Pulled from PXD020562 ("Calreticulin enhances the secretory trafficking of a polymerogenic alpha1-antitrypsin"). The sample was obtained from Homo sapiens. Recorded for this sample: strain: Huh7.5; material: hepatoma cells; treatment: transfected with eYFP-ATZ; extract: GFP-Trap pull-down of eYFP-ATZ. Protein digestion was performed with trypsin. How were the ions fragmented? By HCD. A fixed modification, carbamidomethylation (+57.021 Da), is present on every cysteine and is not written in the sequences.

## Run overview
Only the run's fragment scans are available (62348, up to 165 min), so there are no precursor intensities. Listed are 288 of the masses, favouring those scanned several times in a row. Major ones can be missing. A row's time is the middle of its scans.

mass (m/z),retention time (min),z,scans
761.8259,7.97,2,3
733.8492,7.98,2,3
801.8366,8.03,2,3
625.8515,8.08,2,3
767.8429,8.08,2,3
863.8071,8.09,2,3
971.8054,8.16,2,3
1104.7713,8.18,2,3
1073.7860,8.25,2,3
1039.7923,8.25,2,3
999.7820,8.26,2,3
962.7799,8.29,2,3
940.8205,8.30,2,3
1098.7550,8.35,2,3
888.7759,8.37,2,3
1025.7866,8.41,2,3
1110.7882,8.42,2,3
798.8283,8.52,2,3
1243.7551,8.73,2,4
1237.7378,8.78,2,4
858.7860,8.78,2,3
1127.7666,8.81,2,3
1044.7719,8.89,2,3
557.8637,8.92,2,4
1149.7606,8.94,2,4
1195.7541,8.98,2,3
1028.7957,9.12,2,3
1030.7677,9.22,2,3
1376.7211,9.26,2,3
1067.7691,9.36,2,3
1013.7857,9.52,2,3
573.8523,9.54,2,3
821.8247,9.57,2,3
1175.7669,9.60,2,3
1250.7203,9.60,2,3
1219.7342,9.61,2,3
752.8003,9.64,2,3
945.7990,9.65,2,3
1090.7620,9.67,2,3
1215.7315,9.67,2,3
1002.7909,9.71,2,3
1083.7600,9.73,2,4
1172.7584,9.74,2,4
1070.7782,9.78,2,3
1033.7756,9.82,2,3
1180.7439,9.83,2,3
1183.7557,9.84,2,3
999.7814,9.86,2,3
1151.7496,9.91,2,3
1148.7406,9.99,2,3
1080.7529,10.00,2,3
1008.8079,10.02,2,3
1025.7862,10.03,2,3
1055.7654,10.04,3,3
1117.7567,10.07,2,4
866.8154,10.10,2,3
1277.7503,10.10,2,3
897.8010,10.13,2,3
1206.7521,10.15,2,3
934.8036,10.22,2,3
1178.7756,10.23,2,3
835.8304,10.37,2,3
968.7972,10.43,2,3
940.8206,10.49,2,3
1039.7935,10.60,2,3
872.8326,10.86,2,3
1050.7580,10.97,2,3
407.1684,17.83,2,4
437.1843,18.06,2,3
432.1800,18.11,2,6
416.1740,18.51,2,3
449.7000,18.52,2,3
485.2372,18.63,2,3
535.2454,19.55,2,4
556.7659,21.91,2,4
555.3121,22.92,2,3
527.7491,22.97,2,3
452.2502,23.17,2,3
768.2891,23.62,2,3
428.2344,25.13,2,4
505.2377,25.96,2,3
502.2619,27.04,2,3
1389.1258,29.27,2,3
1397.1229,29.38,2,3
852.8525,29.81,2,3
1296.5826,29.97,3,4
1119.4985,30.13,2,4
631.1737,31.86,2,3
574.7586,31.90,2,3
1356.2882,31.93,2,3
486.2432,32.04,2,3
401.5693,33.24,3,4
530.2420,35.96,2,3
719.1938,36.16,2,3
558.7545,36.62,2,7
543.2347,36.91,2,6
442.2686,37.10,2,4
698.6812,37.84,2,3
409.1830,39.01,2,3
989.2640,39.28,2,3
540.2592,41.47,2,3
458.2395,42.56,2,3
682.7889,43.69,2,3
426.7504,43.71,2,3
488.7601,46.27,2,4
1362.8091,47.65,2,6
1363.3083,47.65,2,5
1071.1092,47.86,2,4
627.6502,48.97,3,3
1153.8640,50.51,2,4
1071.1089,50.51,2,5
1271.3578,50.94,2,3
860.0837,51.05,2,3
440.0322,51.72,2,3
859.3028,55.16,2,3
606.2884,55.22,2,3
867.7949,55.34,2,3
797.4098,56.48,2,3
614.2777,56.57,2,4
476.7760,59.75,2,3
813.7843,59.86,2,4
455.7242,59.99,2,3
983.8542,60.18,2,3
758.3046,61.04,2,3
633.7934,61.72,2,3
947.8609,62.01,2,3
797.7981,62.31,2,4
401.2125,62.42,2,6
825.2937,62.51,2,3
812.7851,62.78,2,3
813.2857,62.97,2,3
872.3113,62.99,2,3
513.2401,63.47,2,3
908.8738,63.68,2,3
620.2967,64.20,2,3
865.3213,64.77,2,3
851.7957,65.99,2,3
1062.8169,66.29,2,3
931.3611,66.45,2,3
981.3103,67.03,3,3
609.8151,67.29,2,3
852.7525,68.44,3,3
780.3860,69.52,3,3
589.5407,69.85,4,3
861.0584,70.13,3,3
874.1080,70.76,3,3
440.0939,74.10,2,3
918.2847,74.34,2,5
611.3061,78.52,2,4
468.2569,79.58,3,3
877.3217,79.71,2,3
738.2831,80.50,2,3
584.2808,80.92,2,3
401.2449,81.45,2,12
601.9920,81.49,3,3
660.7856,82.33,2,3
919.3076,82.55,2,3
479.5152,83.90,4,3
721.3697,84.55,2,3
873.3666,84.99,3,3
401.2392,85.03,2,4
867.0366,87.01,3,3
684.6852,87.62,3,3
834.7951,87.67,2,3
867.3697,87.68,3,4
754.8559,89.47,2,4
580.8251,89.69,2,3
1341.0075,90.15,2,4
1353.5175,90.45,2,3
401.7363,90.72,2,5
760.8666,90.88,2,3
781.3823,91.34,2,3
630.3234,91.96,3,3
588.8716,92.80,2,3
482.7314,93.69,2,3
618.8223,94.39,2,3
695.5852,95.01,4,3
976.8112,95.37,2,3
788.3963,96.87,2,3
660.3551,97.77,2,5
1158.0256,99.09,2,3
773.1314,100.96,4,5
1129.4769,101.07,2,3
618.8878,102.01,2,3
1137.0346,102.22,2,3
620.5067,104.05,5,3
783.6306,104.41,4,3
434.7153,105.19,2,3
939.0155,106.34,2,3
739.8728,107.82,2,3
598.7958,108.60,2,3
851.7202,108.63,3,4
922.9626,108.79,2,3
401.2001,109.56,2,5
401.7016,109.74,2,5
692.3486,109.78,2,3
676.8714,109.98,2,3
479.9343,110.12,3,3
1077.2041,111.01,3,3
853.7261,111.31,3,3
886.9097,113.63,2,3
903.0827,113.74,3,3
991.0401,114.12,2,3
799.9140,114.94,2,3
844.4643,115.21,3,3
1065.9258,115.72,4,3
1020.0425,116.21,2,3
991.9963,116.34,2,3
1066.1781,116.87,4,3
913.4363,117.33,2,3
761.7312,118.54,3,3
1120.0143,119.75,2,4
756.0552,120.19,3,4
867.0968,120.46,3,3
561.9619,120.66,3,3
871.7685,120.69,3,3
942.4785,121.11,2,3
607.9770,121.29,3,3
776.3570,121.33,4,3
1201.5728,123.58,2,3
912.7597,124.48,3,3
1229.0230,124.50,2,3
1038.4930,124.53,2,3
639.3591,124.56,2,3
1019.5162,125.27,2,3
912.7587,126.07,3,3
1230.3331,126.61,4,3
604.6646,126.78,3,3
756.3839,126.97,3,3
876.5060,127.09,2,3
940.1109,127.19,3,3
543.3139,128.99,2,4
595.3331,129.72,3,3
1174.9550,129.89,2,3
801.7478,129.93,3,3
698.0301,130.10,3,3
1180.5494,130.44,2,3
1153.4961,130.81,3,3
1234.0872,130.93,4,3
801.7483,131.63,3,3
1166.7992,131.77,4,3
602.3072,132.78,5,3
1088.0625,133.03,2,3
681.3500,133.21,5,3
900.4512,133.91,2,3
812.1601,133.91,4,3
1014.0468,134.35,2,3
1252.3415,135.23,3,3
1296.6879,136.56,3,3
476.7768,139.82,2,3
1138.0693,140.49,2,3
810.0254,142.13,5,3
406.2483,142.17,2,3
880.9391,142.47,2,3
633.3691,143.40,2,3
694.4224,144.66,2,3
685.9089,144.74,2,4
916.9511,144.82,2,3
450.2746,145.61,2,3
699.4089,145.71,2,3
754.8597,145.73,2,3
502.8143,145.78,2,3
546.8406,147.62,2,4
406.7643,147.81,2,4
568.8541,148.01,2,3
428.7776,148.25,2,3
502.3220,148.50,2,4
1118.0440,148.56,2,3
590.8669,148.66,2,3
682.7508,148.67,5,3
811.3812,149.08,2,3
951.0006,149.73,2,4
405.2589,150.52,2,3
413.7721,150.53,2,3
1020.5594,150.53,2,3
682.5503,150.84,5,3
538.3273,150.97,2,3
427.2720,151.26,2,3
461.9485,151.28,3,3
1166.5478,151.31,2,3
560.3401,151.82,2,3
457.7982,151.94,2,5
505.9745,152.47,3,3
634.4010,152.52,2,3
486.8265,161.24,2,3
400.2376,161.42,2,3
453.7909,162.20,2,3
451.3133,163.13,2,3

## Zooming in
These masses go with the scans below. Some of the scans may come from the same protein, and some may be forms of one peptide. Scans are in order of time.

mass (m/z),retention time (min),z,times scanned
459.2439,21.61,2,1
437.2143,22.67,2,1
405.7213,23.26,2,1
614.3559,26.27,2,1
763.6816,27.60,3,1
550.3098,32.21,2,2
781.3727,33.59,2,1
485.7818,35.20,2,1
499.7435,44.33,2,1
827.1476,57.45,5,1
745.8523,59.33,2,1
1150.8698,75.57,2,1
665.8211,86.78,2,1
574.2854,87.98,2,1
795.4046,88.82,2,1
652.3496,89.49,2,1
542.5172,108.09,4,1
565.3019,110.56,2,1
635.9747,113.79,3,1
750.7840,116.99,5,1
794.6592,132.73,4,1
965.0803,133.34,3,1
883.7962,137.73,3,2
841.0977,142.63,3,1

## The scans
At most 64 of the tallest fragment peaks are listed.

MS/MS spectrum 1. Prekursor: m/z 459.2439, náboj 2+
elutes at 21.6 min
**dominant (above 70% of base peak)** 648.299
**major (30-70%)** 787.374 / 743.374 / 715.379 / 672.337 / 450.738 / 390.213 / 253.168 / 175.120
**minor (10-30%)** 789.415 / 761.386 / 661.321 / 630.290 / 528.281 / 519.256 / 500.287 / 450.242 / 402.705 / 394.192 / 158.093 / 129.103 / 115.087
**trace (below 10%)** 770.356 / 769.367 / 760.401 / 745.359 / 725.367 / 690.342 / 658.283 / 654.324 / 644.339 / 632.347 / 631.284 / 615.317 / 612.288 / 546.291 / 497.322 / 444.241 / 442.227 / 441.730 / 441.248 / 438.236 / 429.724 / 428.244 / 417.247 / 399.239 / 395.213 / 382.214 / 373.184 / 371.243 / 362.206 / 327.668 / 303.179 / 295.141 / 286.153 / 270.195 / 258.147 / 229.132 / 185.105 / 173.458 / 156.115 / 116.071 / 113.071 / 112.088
Call: IREESGAR, firm
From: Poly(rC)-binding protein 1 (PCBP1, Q15365)
Annotated peaks: R-NH3 immonium = 112.088 | y_1-NH3+ = 158.093 | y_1+ = 175.120 | y_2-NH3+ = 229.132 | b_2-NH3+ = 253.168 | b_2+ = 270.195 | y_3-NH3+ = 286.153 | y_3+ = 303.179 | b_6-H2O++ = 327.668 | a_3+ = 371.243 | y_4-NH3+ = 373.184 | b_3-NH3+ = 382.214 | y_4+ = 390.213 | y_7-NH3++ = 394.192 | b_3+ = 399.239 | y_7++ = 402.705 | precursor-H2O++ = 450.242 | precursor-NH3++ = 450.738 | a_4+ = 500.287 | y_5+ = 519.256 | b_4+ = 528.281 | b_5+ = 615.317 | y_6-H2O+ = 630.290 | a_6+ = 644.339 | y_6+ = 648.299 | b_6-H2O+ = 654.324 | b_6+ = 672.337 | a_7+ = 715.379 | b_7-H2O+ = 725.367 | b_7+ = 743.374 | y_7-NH3+ = 787.374

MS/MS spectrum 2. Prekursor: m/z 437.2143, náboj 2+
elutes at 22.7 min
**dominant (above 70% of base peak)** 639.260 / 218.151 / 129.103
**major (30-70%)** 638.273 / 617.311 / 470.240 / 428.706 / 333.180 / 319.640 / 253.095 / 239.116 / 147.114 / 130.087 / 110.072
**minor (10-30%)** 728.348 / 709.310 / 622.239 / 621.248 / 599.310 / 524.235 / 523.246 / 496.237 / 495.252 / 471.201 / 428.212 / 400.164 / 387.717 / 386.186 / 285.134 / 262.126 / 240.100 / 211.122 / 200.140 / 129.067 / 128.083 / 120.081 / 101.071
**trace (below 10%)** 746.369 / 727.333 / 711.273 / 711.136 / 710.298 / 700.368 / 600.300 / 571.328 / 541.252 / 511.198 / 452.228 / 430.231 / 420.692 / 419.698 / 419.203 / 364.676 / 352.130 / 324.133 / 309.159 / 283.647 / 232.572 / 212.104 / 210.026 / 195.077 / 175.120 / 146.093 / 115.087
Call: QQFHDAK, firm
From: Threonine--tRNA ligase 1, cytoplasmic (TARS1, P26639)
Annotated peaks: a_1+ = 101.071 | H immonium = 110.072 | F immonium = 120.081 | y_1-H2O+ = 129.103 | y_1-NH3+ = 130.087 | y_1+ = 147.114 | y_2-H2O+ = 200.140 | y_2+ = 218.151 | b_2-H2O+ = 239.116 | b_2-NH3+ = 240.100 | internal HD = 253.095 | b_4-H2O++ = 262.126 | internal FH = 285.134 | y_5++ = 309.159 | b_5-H2O++ = 319.640 | internal HDA = 324.133 | y_3+ = 333.180 | y_6-NH3++ = 364.676 | b_3-H2O+ = 386.186 | internal FHD = 400.164 | precursor-H2O++ = 428.212 | precursor-NH3++ = 428.706 | y_4-H2O+ = 452.228 | y_4+ = 470.240 | internal FHDA = 471.201 | b_4-H2O+ = 523.246 | b_4-NH3+ = 524.235 | b_4+ = 541.252 | y_5+ = 617.311 | b_5-H2O+ = 638.273 | b_5-NH3+ = 639.260 | b_6-H2O+ = 709.310 | b_6-NH3+ = 710.298 | y_6-NH3+ = 728.348

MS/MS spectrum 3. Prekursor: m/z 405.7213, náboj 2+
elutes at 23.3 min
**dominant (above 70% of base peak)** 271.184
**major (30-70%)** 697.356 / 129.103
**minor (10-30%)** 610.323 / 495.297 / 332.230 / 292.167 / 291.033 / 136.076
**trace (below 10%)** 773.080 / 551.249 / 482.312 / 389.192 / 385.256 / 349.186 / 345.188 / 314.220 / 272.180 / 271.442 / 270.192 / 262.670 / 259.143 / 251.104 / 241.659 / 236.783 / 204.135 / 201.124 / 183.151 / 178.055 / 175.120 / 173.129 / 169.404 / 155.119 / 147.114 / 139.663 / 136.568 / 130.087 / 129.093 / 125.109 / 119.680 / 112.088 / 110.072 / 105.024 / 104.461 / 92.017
Call: LSDYKGK, firm
From: Peroxiredoxin-1 (PRDX1, Q06830) (or a close relative)
Annotated peaks: y_1-H2O+ = 129.103 | y_1-NH3+ = 130.087 | Y immonium = 136.076 | y_1+ = 147.114 | a_2+ = 173.129 | b_2+ = 201.124 | y_2+ = 204.135 | y_3-H2O+ = 314.220 | y_3+ = 332.230 | y_6++ = 349.186 | y_4+ = 495.297 | y_5+ = 610.323 | y_6+ = 697.356

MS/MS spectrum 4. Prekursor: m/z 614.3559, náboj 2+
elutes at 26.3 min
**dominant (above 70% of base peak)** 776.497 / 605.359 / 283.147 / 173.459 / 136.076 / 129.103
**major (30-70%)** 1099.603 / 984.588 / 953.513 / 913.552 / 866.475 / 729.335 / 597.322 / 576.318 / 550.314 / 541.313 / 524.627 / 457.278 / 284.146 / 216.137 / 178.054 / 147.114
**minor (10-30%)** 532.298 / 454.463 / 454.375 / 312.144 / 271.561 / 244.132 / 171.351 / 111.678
Call: KDAHSTLLSKK, firm
From: Protein NipSnap homolog 1 (NIPSNAP1, Q9BPW8)
Annotated peaks: y_1-H2O+ = 129.103 | y_1+ = 147.114 | a_2+ = 216.137 | b_2+ = 244.132 | b_6-NH3++ = 312.144 | y_8++ = 457.278 | b_10-H2O++ = 532.298 | b_10++ = 541.313 | y_10++ = 550.314 | precursor-H2O++ = 605.359 | y_7+ = 776.497 | b_8+ = 866.475 | y_8+ = 913.552 | b_9+ = 953.513 | y_9+ = 984.588 | y_10+ = 1099.603

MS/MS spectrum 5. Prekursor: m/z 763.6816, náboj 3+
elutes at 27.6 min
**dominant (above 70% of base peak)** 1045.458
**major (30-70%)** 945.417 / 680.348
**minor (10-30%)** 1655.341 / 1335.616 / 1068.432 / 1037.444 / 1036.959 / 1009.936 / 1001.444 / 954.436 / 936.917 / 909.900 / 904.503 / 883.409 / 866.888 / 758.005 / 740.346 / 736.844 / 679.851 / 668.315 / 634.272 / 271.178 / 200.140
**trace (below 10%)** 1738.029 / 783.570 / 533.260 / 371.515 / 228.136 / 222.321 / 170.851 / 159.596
Call: AKAEASSGDHPTDTEMKEEQK, good
From: Peptidyl-prolyl cis-trans isomerase FKBP4 (FKBP4, Q02790)
Annotated peaks: b_2+ = 200.140 | b_3+ = 271.178 | y_4+ = 533.260 | y_11++ = 668.315 | y_12++ = 736.844 | precursor-NH3+++ = 758.005 | y_16++ = 909.900 | y_17++ = 945.417 | b_10+ = 954.436 | y_18++ = 1009.936 | y_19++ = 1045.458 | y_11+ = 1335.616

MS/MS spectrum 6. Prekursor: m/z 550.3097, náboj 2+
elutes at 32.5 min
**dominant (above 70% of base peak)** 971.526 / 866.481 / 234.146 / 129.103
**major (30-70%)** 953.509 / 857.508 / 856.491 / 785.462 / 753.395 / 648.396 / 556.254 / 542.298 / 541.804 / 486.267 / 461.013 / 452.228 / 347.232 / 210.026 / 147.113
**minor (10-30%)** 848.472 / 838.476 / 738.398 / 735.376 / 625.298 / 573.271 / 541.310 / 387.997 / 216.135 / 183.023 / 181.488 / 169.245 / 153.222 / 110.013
Relative to scan 4, the neutral mass is about 128.09 Da lighter. Recurring here: that scan's b_8+, b_9+ and y_1+. Shifted by that mass, divided by the ion's charge: scan 4's y_7+ to 648.396 (y_6+ here), y_8+ to 785.462 (y_7+ here), y_9+ to 856.491 (y_8+ here), y_10+ to 971.526 (y_9+ here), y_10++ to 486.267 (y_9++ here).
Call: KDAHSTLLSK, firm
From: Protein NipSnap homolog 1 (NIPSNAP1, Q9BPW8)
Annotated peaks: y_1-H2O+ = 129.103 | y_1+ = 147.113 | a_2+ = 216.135 | y_2+ = 234.146 | y_3+ = 347.232 | b_4+ = 452.228 | y_9++ = 486.267 | precursor-H2O++ = 541.310 | precursor-NH3++ = 541.804 | y_6+ = 648.396 | b_7-H2O+ = 735.376 | b_7+ = 753.395 | y_7+ = 785.462 | y_8-H2O+ = 838.476 | b_8-H2O+ = 848.472 | y_8+ = 856.491 | b_8+ = 866.481 | b_9+ = 953.509 | y_9+ = 971.526

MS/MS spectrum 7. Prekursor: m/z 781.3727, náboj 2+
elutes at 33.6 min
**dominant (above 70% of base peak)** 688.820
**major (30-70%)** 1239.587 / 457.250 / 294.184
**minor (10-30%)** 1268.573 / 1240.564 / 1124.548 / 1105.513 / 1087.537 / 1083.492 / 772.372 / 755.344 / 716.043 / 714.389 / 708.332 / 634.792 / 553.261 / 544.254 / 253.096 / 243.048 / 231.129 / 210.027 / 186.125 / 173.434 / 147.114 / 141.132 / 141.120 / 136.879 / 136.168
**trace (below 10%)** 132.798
Call: GKHDGSHEGTVYFK, firm
From: Tubulin-specific chaperone E (TBCE, Q15813)
Annotated peaks: y_1+ = 147.114 | b_2+ = 186.125 | internal HD = 253.096 | y_2+ = 294.184 | y_3+ = 457.250 | b_11-H2O++ = 544.254 | b_11++ = 553.261 | b_12++ = 634.792 | y_12++ = 688.820 | b_13++ = 708.332 | y_6+ = 714.389 | precursor-H2O++ = 772.372 | b_11+ = 1105.513 | y_10+ = 1124.548 | y_11+ = 1239.587 | b_12+ = 1268.573

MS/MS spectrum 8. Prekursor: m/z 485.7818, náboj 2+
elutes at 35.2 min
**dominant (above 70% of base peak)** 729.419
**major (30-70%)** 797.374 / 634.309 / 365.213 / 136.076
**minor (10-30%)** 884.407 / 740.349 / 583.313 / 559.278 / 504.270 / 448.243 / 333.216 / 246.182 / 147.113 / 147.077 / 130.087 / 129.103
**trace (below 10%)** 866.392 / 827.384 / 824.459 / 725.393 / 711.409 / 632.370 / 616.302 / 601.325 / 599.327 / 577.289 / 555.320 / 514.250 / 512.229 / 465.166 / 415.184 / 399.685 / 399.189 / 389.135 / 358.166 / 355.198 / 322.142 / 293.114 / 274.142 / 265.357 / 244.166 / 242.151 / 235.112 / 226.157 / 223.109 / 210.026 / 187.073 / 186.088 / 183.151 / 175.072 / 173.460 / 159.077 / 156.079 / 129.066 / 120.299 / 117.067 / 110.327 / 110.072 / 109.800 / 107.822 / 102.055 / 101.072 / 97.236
Call: AGIPKEEVK, firm
From: Acetyl-CoA acetyltransferase, mitochondrial (ACAT1, P24752)
Annotated peaks: a_2+ = 101.072 | E immonium = 102.055 | b_2+ = 129.066 | y_1-H2O+ = 129.103 | y_1-NH3+ = 130.087 | y_1+ = 147.113 | b_3+ = 242.151 | y_2+ = 246.182 | internal PKE = 355.198 | y_6++ = 365.213 | y_4+ = 504.270 | internal PKEEV = 583.313 | y_5+ = 632.370 | y_6-H2O+ = 711.409 | b_7+ = 725.393 | y_6+ = 729.419 | b_8+ = 824.459

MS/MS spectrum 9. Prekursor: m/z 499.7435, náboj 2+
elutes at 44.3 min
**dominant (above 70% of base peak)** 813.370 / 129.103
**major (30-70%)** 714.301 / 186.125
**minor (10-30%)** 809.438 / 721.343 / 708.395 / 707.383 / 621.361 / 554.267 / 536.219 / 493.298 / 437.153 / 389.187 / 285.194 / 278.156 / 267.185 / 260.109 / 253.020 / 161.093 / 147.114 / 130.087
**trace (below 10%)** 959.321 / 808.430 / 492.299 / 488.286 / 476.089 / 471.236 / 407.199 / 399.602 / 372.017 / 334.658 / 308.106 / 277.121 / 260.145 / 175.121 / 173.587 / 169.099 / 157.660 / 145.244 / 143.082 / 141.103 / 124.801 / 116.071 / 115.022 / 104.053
Call: GKVCFEMK, firm
From: Heterogeneous nuclear ribonucleoprotein U (HNRNPU, Q00839)
Annotated peaks: M immonium = 104.053 | y_1-H2O+ = 129.103 | y_1-NH3+ = 130.087 | y_1+ = 147.114 | b_2-NH3+ = 169.099 | b_2+ = 186.125 | internal VC = 260.109 | y_2-H2O+ = 260.145 | b_3-H2O+ = 267.185 | internal FE = 277.121 | y_2+ = 278.156 | b_3+ = 285.194 | internal CF = 308.106 | y_3-H2O+ = 389.187 | y_3+ = 407.199 | internal CFE = 437.153 | y_7++ = 471.236 | internal VCFE = 536.219 | y_4+ = 554.267 | y_5+ = 714.301 | b_6+ = 721.343 | y_6+ = 813.370

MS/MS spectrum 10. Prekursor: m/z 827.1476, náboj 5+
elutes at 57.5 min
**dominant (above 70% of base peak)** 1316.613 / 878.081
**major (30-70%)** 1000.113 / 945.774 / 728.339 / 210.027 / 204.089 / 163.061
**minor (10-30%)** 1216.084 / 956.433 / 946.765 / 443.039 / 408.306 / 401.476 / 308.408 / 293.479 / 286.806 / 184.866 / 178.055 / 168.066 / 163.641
Call: none found

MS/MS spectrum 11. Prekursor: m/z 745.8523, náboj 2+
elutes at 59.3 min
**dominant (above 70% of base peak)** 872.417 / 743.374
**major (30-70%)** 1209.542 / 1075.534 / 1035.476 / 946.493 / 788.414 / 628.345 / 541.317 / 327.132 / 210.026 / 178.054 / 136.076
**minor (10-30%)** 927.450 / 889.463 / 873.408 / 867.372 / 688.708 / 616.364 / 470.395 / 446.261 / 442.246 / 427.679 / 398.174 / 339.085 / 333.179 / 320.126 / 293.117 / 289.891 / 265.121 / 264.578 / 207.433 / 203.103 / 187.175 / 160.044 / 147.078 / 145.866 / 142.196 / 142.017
Call: ETGGAEGTGDAVLGEK, good
From: A-kinase anchor protein 1, mitochondrial (AKAP1, Q92667)
Annotated peaks: a_2+ = 203.103 | b_4-H2O+ = 327.132 | y_3+ = 333.179 | b_5-H2O+ = 398.174 | y_4+ = 446.261 | y_6+ = 616.364 | y_8+ = 788.414 | y_9+ = 889.463 | y_10+ = 946.493 | y_11+ = 1075.534

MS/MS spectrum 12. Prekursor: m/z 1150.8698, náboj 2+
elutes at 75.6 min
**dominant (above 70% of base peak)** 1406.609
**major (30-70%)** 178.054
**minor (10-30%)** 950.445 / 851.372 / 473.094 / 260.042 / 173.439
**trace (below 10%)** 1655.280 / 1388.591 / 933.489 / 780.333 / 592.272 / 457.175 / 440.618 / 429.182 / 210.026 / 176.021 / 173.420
Call: unassigned

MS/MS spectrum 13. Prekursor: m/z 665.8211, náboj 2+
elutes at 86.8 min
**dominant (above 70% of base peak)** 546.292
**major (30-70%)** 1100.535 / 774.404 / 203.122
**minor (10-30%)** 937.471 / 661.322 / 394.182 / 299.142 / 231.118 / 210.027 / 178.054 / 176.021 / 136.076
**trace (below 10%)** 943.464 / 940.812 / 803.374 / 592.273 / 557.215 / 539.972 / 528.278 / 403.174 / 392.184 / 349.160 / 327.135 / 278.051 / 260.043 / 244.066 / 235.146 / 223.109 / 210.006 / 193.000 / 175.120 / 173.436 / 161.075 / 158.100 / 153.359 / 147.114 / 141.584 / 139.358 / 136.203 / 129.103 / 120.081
Call: MVYYLDPSSQK, firm
From: N-alpha-acetyltransferase 15, NatA auxiliary subunit (NAA15, Q9BXJ9)
Annotated peaks: y_1-H2O+ = 129.103 | Y immonium = 136.076 | y_1+ = 147.114 | a_2+ = 203.122 | b_2+ = 231.118 | internal YY-CO = 299.142 | internal YY = 327.135 | internal YLD = 392.184 | b_3+ = 394.182 | y_5-H2O+ = 528.278 | y_5+ = 546.292 | y_6+ = 661.322 | y_7+ = 774.404 | y_8+ = 937.471 | y_9+ = 1100.535

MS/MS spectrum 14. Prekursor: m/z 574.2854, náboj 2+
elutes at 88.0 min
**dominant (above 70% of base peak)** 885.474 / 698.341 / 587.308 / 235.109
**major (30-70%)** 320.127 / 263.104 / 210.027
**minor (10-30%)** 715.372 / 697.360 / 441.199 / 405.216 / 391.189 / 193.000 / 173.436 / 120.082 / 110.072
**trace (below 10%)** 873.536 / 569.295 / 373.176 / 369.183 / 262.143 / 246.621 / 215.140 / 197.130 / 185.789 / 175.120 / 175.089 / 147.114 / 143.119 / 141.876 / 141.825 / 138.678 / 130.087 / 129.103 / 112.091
Call: DFGIQPVEDK, firm
From: Ataxin-7-like protein 3B (ATXN7L3B, Q96GX2)
Annotated peaks: F immonium = 120.082 | y_1-H2O+ = 129.103 | y_1-NH3+ = 130.087 | y_1+ = 147.114 | internal PV = 197.130 | a_2+ = 235.109 | y_2+ = 262.143 | b_2+ = 263.104 | b_3+ = 320.127 | y_3-H2O+ = 373.176 | y_3+ = 391.189 | internal PVED = 441.199 | y_5-H2O+ = 569.295 | y_5+ = 587.308 | y_6-H2O+ = 697.360 | y_6-NH3+ = 698.341 | y_6+ = 715.372 | y_8+ = 885.474

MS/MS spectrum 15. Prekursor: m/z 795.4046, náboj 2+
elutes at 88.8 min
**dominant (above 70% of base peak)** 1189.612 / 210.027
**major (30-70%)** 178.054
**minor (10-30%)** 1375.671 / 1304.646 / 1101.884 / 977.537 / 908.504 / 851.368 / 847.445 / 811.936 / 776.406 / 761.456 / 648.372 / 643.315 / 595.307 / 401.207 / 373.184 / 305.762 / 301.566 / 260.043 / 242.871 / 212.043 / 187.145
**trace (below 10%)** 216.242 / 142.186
Call: LTADPDSEIATTSLR, good
From: E3 SUMO-protein ligase PIAS1 (PIAS1, O75925) (or a close relative)
Annotated peaks: a_2+ = 187.145 | b_4+ = 401.207 | y_11++ = 595.307 | y_6+ = 648.372 | y_7+ = 761.456 | y_9+ = 977.537 | y_11+ = 1189.612 | y_12+ = 1304.646 | y_13+ = 1375.671

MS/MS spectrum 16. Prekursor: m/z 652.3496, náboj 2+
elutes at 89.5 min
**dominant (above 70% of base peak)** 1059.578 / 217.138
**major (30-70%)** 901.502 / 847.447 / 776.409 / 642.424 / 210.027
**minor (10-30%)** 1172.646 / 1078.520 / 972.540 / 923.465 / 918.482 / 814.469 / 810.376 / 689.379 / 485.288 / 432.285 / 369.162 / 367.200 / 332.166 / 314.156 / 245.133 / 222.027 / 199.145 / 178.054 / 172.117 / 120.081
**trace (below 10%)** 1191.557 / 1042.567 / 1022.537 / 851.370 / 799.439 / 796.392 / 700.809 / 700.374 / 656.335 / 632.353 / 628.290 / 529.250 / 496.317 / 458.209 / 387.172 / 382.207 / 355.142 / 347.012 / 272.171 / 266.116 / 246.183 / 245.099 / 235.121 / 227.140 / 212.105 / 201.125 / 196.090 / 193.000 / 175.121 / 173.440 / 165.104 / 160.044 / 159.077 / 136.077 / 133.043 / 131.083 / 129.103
Call: MLSASGDPISVVK, firm
From: Microsomal triglyceride transfer protein large subunit (MTTP, P55157)
Annotated peaks: y_1-H2O+ = 129.103 | internal SA-CO = 131.083 | internal SA = 159.077 | internal VV = 199.145 | internal LS = 201.125 | a_2+ = 217.138 | b_2+ = 245.133 | y_2+ = 246.183 | b_3-H2O+ = 314.156 | b_3+ = 332.166 | y_4+ = 432.285 | internal PISVV = 496.317 | b_6-H2O+ = 529.250 | y_6+ = 642.424 | y_8+ = 814.469 | y_9+ = 901.502 | y_10+ = 972.540 | y_11+ = 1059.578 | y_12+ = 1172.646

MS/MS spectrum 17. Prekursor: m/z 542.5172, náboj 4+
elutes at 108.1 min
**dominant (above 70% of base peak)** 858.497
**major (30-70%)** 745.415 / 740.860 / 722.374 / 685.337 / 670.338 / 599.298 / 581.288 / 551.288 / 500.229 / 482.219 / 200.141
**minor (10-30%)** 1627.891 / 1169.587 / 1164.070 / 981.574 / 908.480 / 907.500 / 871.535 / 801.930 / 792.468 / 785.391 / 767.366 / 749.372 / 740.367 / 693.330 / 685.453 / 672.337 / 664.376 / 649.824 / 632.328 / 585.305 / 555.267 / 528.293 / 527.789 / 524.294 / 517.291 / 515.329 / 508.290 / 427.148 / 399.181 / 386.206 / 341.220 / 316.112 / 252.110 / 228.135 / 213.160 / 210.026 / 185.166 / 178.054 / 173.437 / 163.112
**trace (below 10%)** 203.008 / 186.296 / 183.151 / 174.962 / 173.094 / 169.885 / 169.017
Call: NHFTVAQAEDFDKLFQEK, firm
From: Sulfotransferase 2A1 (SULT2A1, Q06520)
Annotated peaks: b_2+ = 252.110 | y_3-H2O+ = 386.206 | b_3+ = 399.181 | b_4-H2O+ = 482.219 | b_4+ = 500.229 | y_8++ = 527.789 | y_8++ isotope = 528.293 | y_4+ = 551.288 | b_5-H2O+ = 581.288 | y_9++ = 585.305 | b_5+ = 599.298 | y_10++ = 649.824 | y_5+ = 664.376 | b_6+ = 670.338 | y_11++ = 685.337 | y_12-H2O++ = 740.367 | y_12-NH3++ = 740.860 | y_12++ = 749.372 | y_6+ = 792.468 | y_7+ = 907.500 | y_9+ = 1169.587

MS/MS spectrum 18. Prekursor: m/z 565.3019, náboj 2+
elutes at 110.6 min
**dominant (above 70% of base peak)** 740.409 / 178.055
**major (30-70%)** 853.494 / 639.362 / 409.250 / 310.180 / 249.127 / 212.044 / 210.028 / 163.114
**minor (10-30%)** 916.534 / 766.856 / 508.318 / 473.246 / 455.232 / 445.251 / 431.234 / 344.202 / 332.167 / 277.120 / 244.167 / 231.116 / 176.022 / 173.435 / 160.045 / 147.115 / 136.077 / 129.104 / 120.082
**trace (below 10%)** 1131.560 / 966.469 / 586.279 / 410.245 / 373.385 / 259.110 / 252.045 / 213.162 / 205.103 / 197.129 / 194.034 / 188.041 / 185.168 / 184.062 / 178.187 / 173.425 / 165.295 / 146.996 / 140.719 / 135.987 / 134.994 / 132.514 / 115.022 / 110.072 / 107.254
Call: EFITMVVYK, firm
From: Calpain-7 (CAPN7, Q9Y6W3)
Annotated peaks: F immonium = 120.082 | y_1-H2O+ = 129.104 | Y immonium = 136.077 | y_1+ = 147.115 | a_2+ = 249.127 | b_2-H2O+ = 259.110 | b_2+ = 277.120 | y_2+ = 310.180 | internal TMV = 332.167 | y_3+ = 409.250 | internal TMVV = 431.234 | internal ITMV = 445.251 | b_4-H2O+ = 473.246 | y_4+ = 508.318 | y_5+ = 639.362 | y_6+ = 740.409 | y_7+ = 853.494

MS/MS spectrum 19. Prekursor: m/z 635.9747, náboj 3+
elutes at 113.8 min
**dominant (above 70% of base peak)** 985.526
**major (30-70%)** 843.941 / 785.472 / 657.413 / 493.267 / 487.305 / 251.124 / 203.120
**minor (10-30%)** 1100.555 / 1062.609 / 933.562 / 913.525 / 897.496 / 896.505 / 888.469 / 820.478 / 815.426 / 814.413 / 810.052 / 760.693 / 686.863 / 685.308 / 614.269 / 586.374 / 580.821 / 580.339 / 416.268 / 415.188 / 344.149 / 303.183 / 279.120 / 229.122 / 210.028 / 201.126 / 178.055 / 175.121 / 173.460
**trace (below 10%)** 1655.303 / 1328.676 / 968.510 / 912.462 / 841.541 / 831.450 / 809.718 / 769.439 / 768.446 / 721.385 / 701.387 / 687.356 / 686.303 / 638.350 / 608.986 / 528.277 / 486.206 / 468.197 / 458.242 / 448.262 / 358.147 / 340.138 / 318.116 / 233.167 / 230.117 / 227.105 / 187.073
Call: none found

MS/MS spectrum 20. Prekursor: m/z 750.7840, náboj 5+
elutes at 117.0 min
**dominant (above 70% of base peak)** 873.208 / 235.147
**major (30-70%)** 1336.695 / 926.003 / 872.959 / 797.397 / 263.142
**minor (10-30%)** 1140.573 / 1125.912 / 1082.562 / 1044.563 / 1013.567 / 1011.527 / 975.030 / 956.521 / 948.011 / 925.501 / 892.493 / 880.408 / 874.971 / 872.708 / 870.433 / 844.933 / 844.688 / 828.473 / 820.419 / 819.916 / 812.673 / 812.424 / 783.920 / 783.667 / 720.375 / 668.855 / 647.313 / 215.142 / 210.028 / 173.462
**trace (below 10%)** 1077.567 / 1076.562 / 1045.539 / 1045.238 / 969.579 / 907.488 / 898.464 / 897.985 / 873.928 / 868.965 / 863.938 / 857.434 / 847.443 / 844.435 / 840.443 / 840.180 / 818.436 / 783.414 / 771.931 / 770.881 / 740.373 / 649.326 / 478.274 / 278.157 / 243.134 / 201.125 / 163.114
Call: YVLEDGPEEDRKEQIVTIGNKPVETIGFDSIMK, good
From: Tubulin-specific chaperone E (TBCE, Q15813)
Annotated peaks: a_2+ = 235.147 | b_2+ = 263.142 | y_2+ = 278.157 | y_4+ = 478.274 | y_12++ = 668.855 | y_6+ = 740.373 | y_7+ = 797.397 | y_15++ = 818.436 | y_16++ = 874.971 | y_17++ = 925.501 | y_17++ isotope = 926.003 | y_18++ = 975.030 | y_9+ = 1011.527 | y_29+++ = 1082.562 | y_10+ = 1140.573 | y_12+ = 1336.695

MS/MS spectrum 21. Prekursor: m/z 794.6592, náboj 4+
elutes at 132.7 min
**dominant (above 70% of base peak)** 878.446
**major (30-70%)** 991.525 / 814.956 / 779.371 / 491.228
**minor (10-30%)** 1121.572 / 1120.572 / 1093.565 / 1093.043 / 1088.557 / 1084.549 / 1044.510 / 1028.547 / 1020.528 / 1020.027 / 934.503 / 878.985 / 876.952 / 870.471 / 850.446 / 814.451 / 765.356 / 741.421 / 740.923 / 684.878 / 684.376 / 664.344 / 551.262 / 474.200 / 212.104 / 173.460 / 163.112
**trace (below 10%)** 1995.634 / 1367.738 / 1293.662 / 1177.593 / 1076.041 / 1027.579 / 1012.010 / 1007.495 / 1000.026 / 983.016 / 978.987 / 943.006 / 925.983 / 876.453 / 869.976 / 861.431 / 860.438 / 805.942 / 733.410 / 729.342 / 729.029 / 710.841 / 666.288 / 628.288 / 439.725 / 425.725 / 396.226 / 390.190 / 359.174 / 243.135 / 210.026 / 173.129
Call: MSQLKVSLELSVHSAEEIEGKVQGM[Oxidation]NVSK selected as M+2, speculative
From: ATP-dependent RNA helicase TDRD9 (TDRD9, Q8NDG6), if the peptide is right
Annotated peaks: y_7++ = 390.190 | y_8++ = 439.725 | y_7+ = 779.371 | b_15++ = 805.942 | y_8-H2O+ = 860.438 | y_16++ = 861.431 | b_8-NH3+ = 870.471 | y_8+ = 878.446 | b_17-H2O++ = 925.983 | b_18-NH3++ = 983.016 | b_18++ = 991.525 | b_20-NH3++ = 1076.041 | b_20++ = 1084.549 | y_24++ = 1293.662

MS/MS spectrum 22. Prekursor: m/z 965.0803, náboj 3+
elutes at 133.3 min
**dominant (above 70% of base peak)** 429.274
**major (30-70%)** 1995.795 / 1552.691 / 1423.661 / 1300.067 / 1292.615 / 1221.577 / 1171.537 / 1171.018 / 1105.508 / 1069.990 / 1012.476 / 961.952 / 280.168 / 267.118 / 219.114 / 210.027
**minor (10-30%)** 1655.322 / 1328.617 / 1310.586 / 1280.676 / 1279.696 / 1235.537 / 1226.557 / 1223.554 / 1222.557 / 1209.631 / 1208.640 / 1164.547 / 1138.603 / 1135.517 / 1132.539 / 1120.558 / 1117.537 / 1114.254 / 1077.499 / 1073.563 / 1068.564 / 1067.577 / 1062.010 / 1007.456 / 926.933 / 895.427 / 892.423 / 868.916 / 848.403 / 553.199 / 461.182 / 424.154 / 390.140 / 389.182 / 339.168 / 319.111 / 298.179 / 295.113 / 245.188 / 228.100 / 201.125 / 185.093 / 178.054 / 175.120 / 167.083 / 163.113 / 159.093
Call: YMEEMADTADAIEMATLDKEMAEER, firm
From: Dynactin subunit 1 (DCTN1, Q14203)
Annotated peaks: y_1+ = 175.120 | a_2+ = 267.118 | b_2+ = 295.113 | b_3+ = 424.154 | b_4+ = 553.199 | y_15++ = 868.916 | y_7+ = 892.423 | y_17++ = 961.952 | y_8+ = 1007.456 | y_18++ = 1012.476 | y_19++ = 1069.990 | y_20++ = 1105.508 | y_21++ = 1171.018 | y_10+ = 1221.577 | y_22-H2O++ = 1226.557 | y_22++ = 1235.537 | y_11+ = 1292.615 | y_23++ = 1300.067 | y_12+ = 1423.661 | y_13+ = 1552.691

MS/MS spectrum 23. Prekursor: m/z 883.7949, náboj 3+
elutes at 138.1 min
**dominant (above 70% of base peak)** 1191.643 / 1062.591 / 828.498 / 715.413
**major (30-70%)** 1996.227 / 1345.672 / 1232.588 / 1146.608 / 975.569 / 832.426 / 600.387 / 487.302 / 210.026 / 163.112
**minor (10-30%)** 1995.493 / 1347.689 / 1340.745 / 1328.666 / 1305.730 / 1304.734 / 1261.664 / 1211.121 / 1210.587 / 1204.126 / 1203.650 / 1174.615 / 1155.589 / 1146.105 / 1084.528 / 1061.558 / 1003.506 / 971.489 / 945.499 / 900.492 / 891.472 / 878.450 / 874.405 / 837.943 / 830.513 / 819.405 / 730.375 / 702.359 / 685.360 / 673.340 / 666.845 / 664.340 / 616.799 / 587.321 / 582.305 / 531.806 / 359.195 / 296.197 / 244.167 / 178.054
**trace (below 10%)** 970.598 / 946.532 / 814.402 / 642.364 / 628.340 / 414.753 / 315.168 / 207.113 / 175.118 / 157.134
Call: KTEPATGFIDGDLIESFLDISRPK, firm
From: DNA damage-binding protein 1 (DDB1, Q16531)
Annotated peaks: y_2+ = 244.167 | b_3+ = 359.195 | y_7++ = 414.753 | y_4+ = 487.302 | y_9++ = 531.806 | y_10-H2O++ = 587.321 | y_5+ = 600.387 | b_12++ = 616.799 | b_6+ = 628.340 | b_13-H2O++ = 664.340 | b_13++ = 673.340 | b_7+ = 685.360 | y_6+ = 715.413 | y_7+ = 828.498 | b_8+ = 832.426 | y_16-H2O++ = 900.492 | b_9+ = 945.499 | y_8+ = 975.569 | y_9+ = 1062.591 | y_21++ = 1146.105 | y_21++ isotope = 1146.608 | y_10-NH3+ = 1174.615 | y_10+ = 1191.643 | b_12+ = 1232.588 | y_11+ = 1304.734 | y_11+ isotope = 1305.730 | b_13+ = 1345.672

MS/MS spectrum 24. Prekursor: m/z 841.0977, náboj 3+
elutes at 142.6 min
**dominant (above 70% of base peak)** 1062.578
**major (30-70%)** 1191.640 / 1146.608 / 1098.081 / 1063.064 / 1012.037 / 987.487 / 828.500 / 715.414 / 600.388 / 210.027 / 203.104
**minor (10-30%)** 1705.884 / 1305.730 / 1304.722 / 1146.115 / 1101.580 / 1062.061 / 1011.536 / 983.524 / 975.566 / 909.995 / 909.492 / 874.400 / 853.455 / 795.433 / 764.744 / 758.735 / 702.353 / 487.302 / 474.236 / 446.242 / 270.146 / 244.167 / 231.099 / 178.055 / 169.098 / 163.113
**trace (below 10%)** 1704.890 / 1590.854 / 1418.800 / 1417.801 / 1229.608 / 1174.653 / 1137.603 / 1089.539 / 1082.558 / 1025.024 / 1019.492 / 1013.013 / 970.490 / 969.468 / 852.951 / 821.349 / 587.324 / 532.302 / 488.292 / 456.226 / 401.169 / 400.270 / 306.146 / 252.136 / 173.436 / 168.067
Compared with scan 23, the neutral mass is about 128.09 Da lighter. Shared peaks include scan 23's y_4+, y_5+, y_6+, y_7+, y_8+, y_10+, y_11+ and y_21++. Moved by the same mass: scan 23's b_3+ to 231.099 (b_2+ here).
Call: TEPATGFIDGDLIESFLDISRPK, firm
From: DNA damage-binding protein 1 (DDB1, Q16531)
Annotated peaks: internal PA = 169.098 | a_2+ = 203.104 | b_2+ = 231.099 | y_2+ = 244.167 | internal PAT-H2O = 252.136 | internal PAT = 270.146 | internal TGF = 306.146 | y_3+ = 400.270 | internal IDGD = 401.169 | internal PATGF = 474.236 | y_4+ = 487.302 | y_8++ = 488.292 | y_10-H2O++ = 587.324 | y_5+ = 600.388 | y_6+ = 715.414 | y_14++ = 795.433 | y_7+ = 828.500 | y_15++ = 852.951 | y_16++ = 909.492 | y_16++ isotope = 909.995 | y_8+ = 975.566 | y_18++ = 1011.536 | y_19++ = 1062.061 | y_21-NH3++ = 1137.603 | y_21++ = 1146.115 | y_10+ = 1191.640 | y_11+ = 1304.722 | y_11+ isotope = 1305.730 | y_12+ = 1417.801 | y_12+ isotope = 1418.800 | y_15+ = 1704.890 | y_15+ isotope = 1705.884

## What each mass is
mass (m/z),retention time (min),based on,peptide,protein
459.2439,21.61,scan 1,IREESGAR,PCBP1
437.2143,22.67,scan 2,QQFHDAK,TARS1
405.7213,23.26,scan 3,LSDYKGK,PRDX1 (or a close relative)
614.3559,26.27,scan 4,KDAHSTLLSKK,NIPSNAP1
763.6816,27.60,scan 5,AKAEASSGDHPTDTEMKEEQK,FKBP4
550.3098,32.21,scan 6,KDAHSTLLSK,NIPSNAP1
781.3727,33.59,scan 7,GKHDGSHEGTVYFK,TBCE
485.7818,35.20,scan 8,AGIPKEEVK,ACAT1
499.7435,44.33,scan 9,GKVCFEMK,HNRNPU
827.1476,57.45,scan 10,unknown,-
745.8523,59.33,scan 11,ETGGAEGTGDAVLGEK,AKAP1
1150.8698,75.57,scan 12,unknown,-
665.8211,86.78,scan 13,MVYYLDPSSQK,NAA15
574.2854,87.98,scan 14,DFGIQPVEDK,ATXN7L3B
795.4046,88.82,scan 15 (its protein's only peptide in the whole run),LTADPDSEIATTSLR,PIAS1 (or a close relative) (rests on one peptide)
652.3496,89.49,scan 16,MLSASGDPISVVK,MTTP
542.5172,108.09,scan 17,NHFTVAQAEDFDKLFQEK,SULT2A1
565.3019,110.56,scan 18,EFITMVVYK,CAPN7
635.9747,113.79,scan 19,unknown,-
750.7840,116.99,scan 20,YVLEDGPEEDRKEQIVTIGNKPVETIGFDSIMK,TBCE
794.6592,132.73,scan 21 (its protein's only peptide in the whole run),MSQLKVSLELSVHSAEEIEGKVQGM[Oxidation]NVSK selected as M+2 (only a guess),"TDRD9, if the peptide is right (rests on one peptide)"
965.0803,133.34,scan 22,YMEEMADTADAIEMATLDKEMAEER,DCTN1
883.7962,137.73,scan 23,KTEPATGFIDGDLIESFLDISRPK,DDB1
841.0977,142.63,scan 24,TEPATGFIDGDLIESFLDISRPK,DDB1

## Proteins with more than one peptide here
- Scans 4 and 6: 2 peptides of Protein NipSnap homolog 1 (NIPSNAP1, Q9BPW8). These scans cover residues 56-66 of its 284 residues.
- Scans 7 and 20: 2 peptides of Tubulin-specific chaperone E (TBCE, Q15813). These scans cover residues 47-60 and 89-121 of its 527 residues.
- Scans 23 and 24: 2 peptides of DNA damage-binding protein 1 (DDB1, Q16531). These scans cover residues 1081-1104 of its 1140 residues.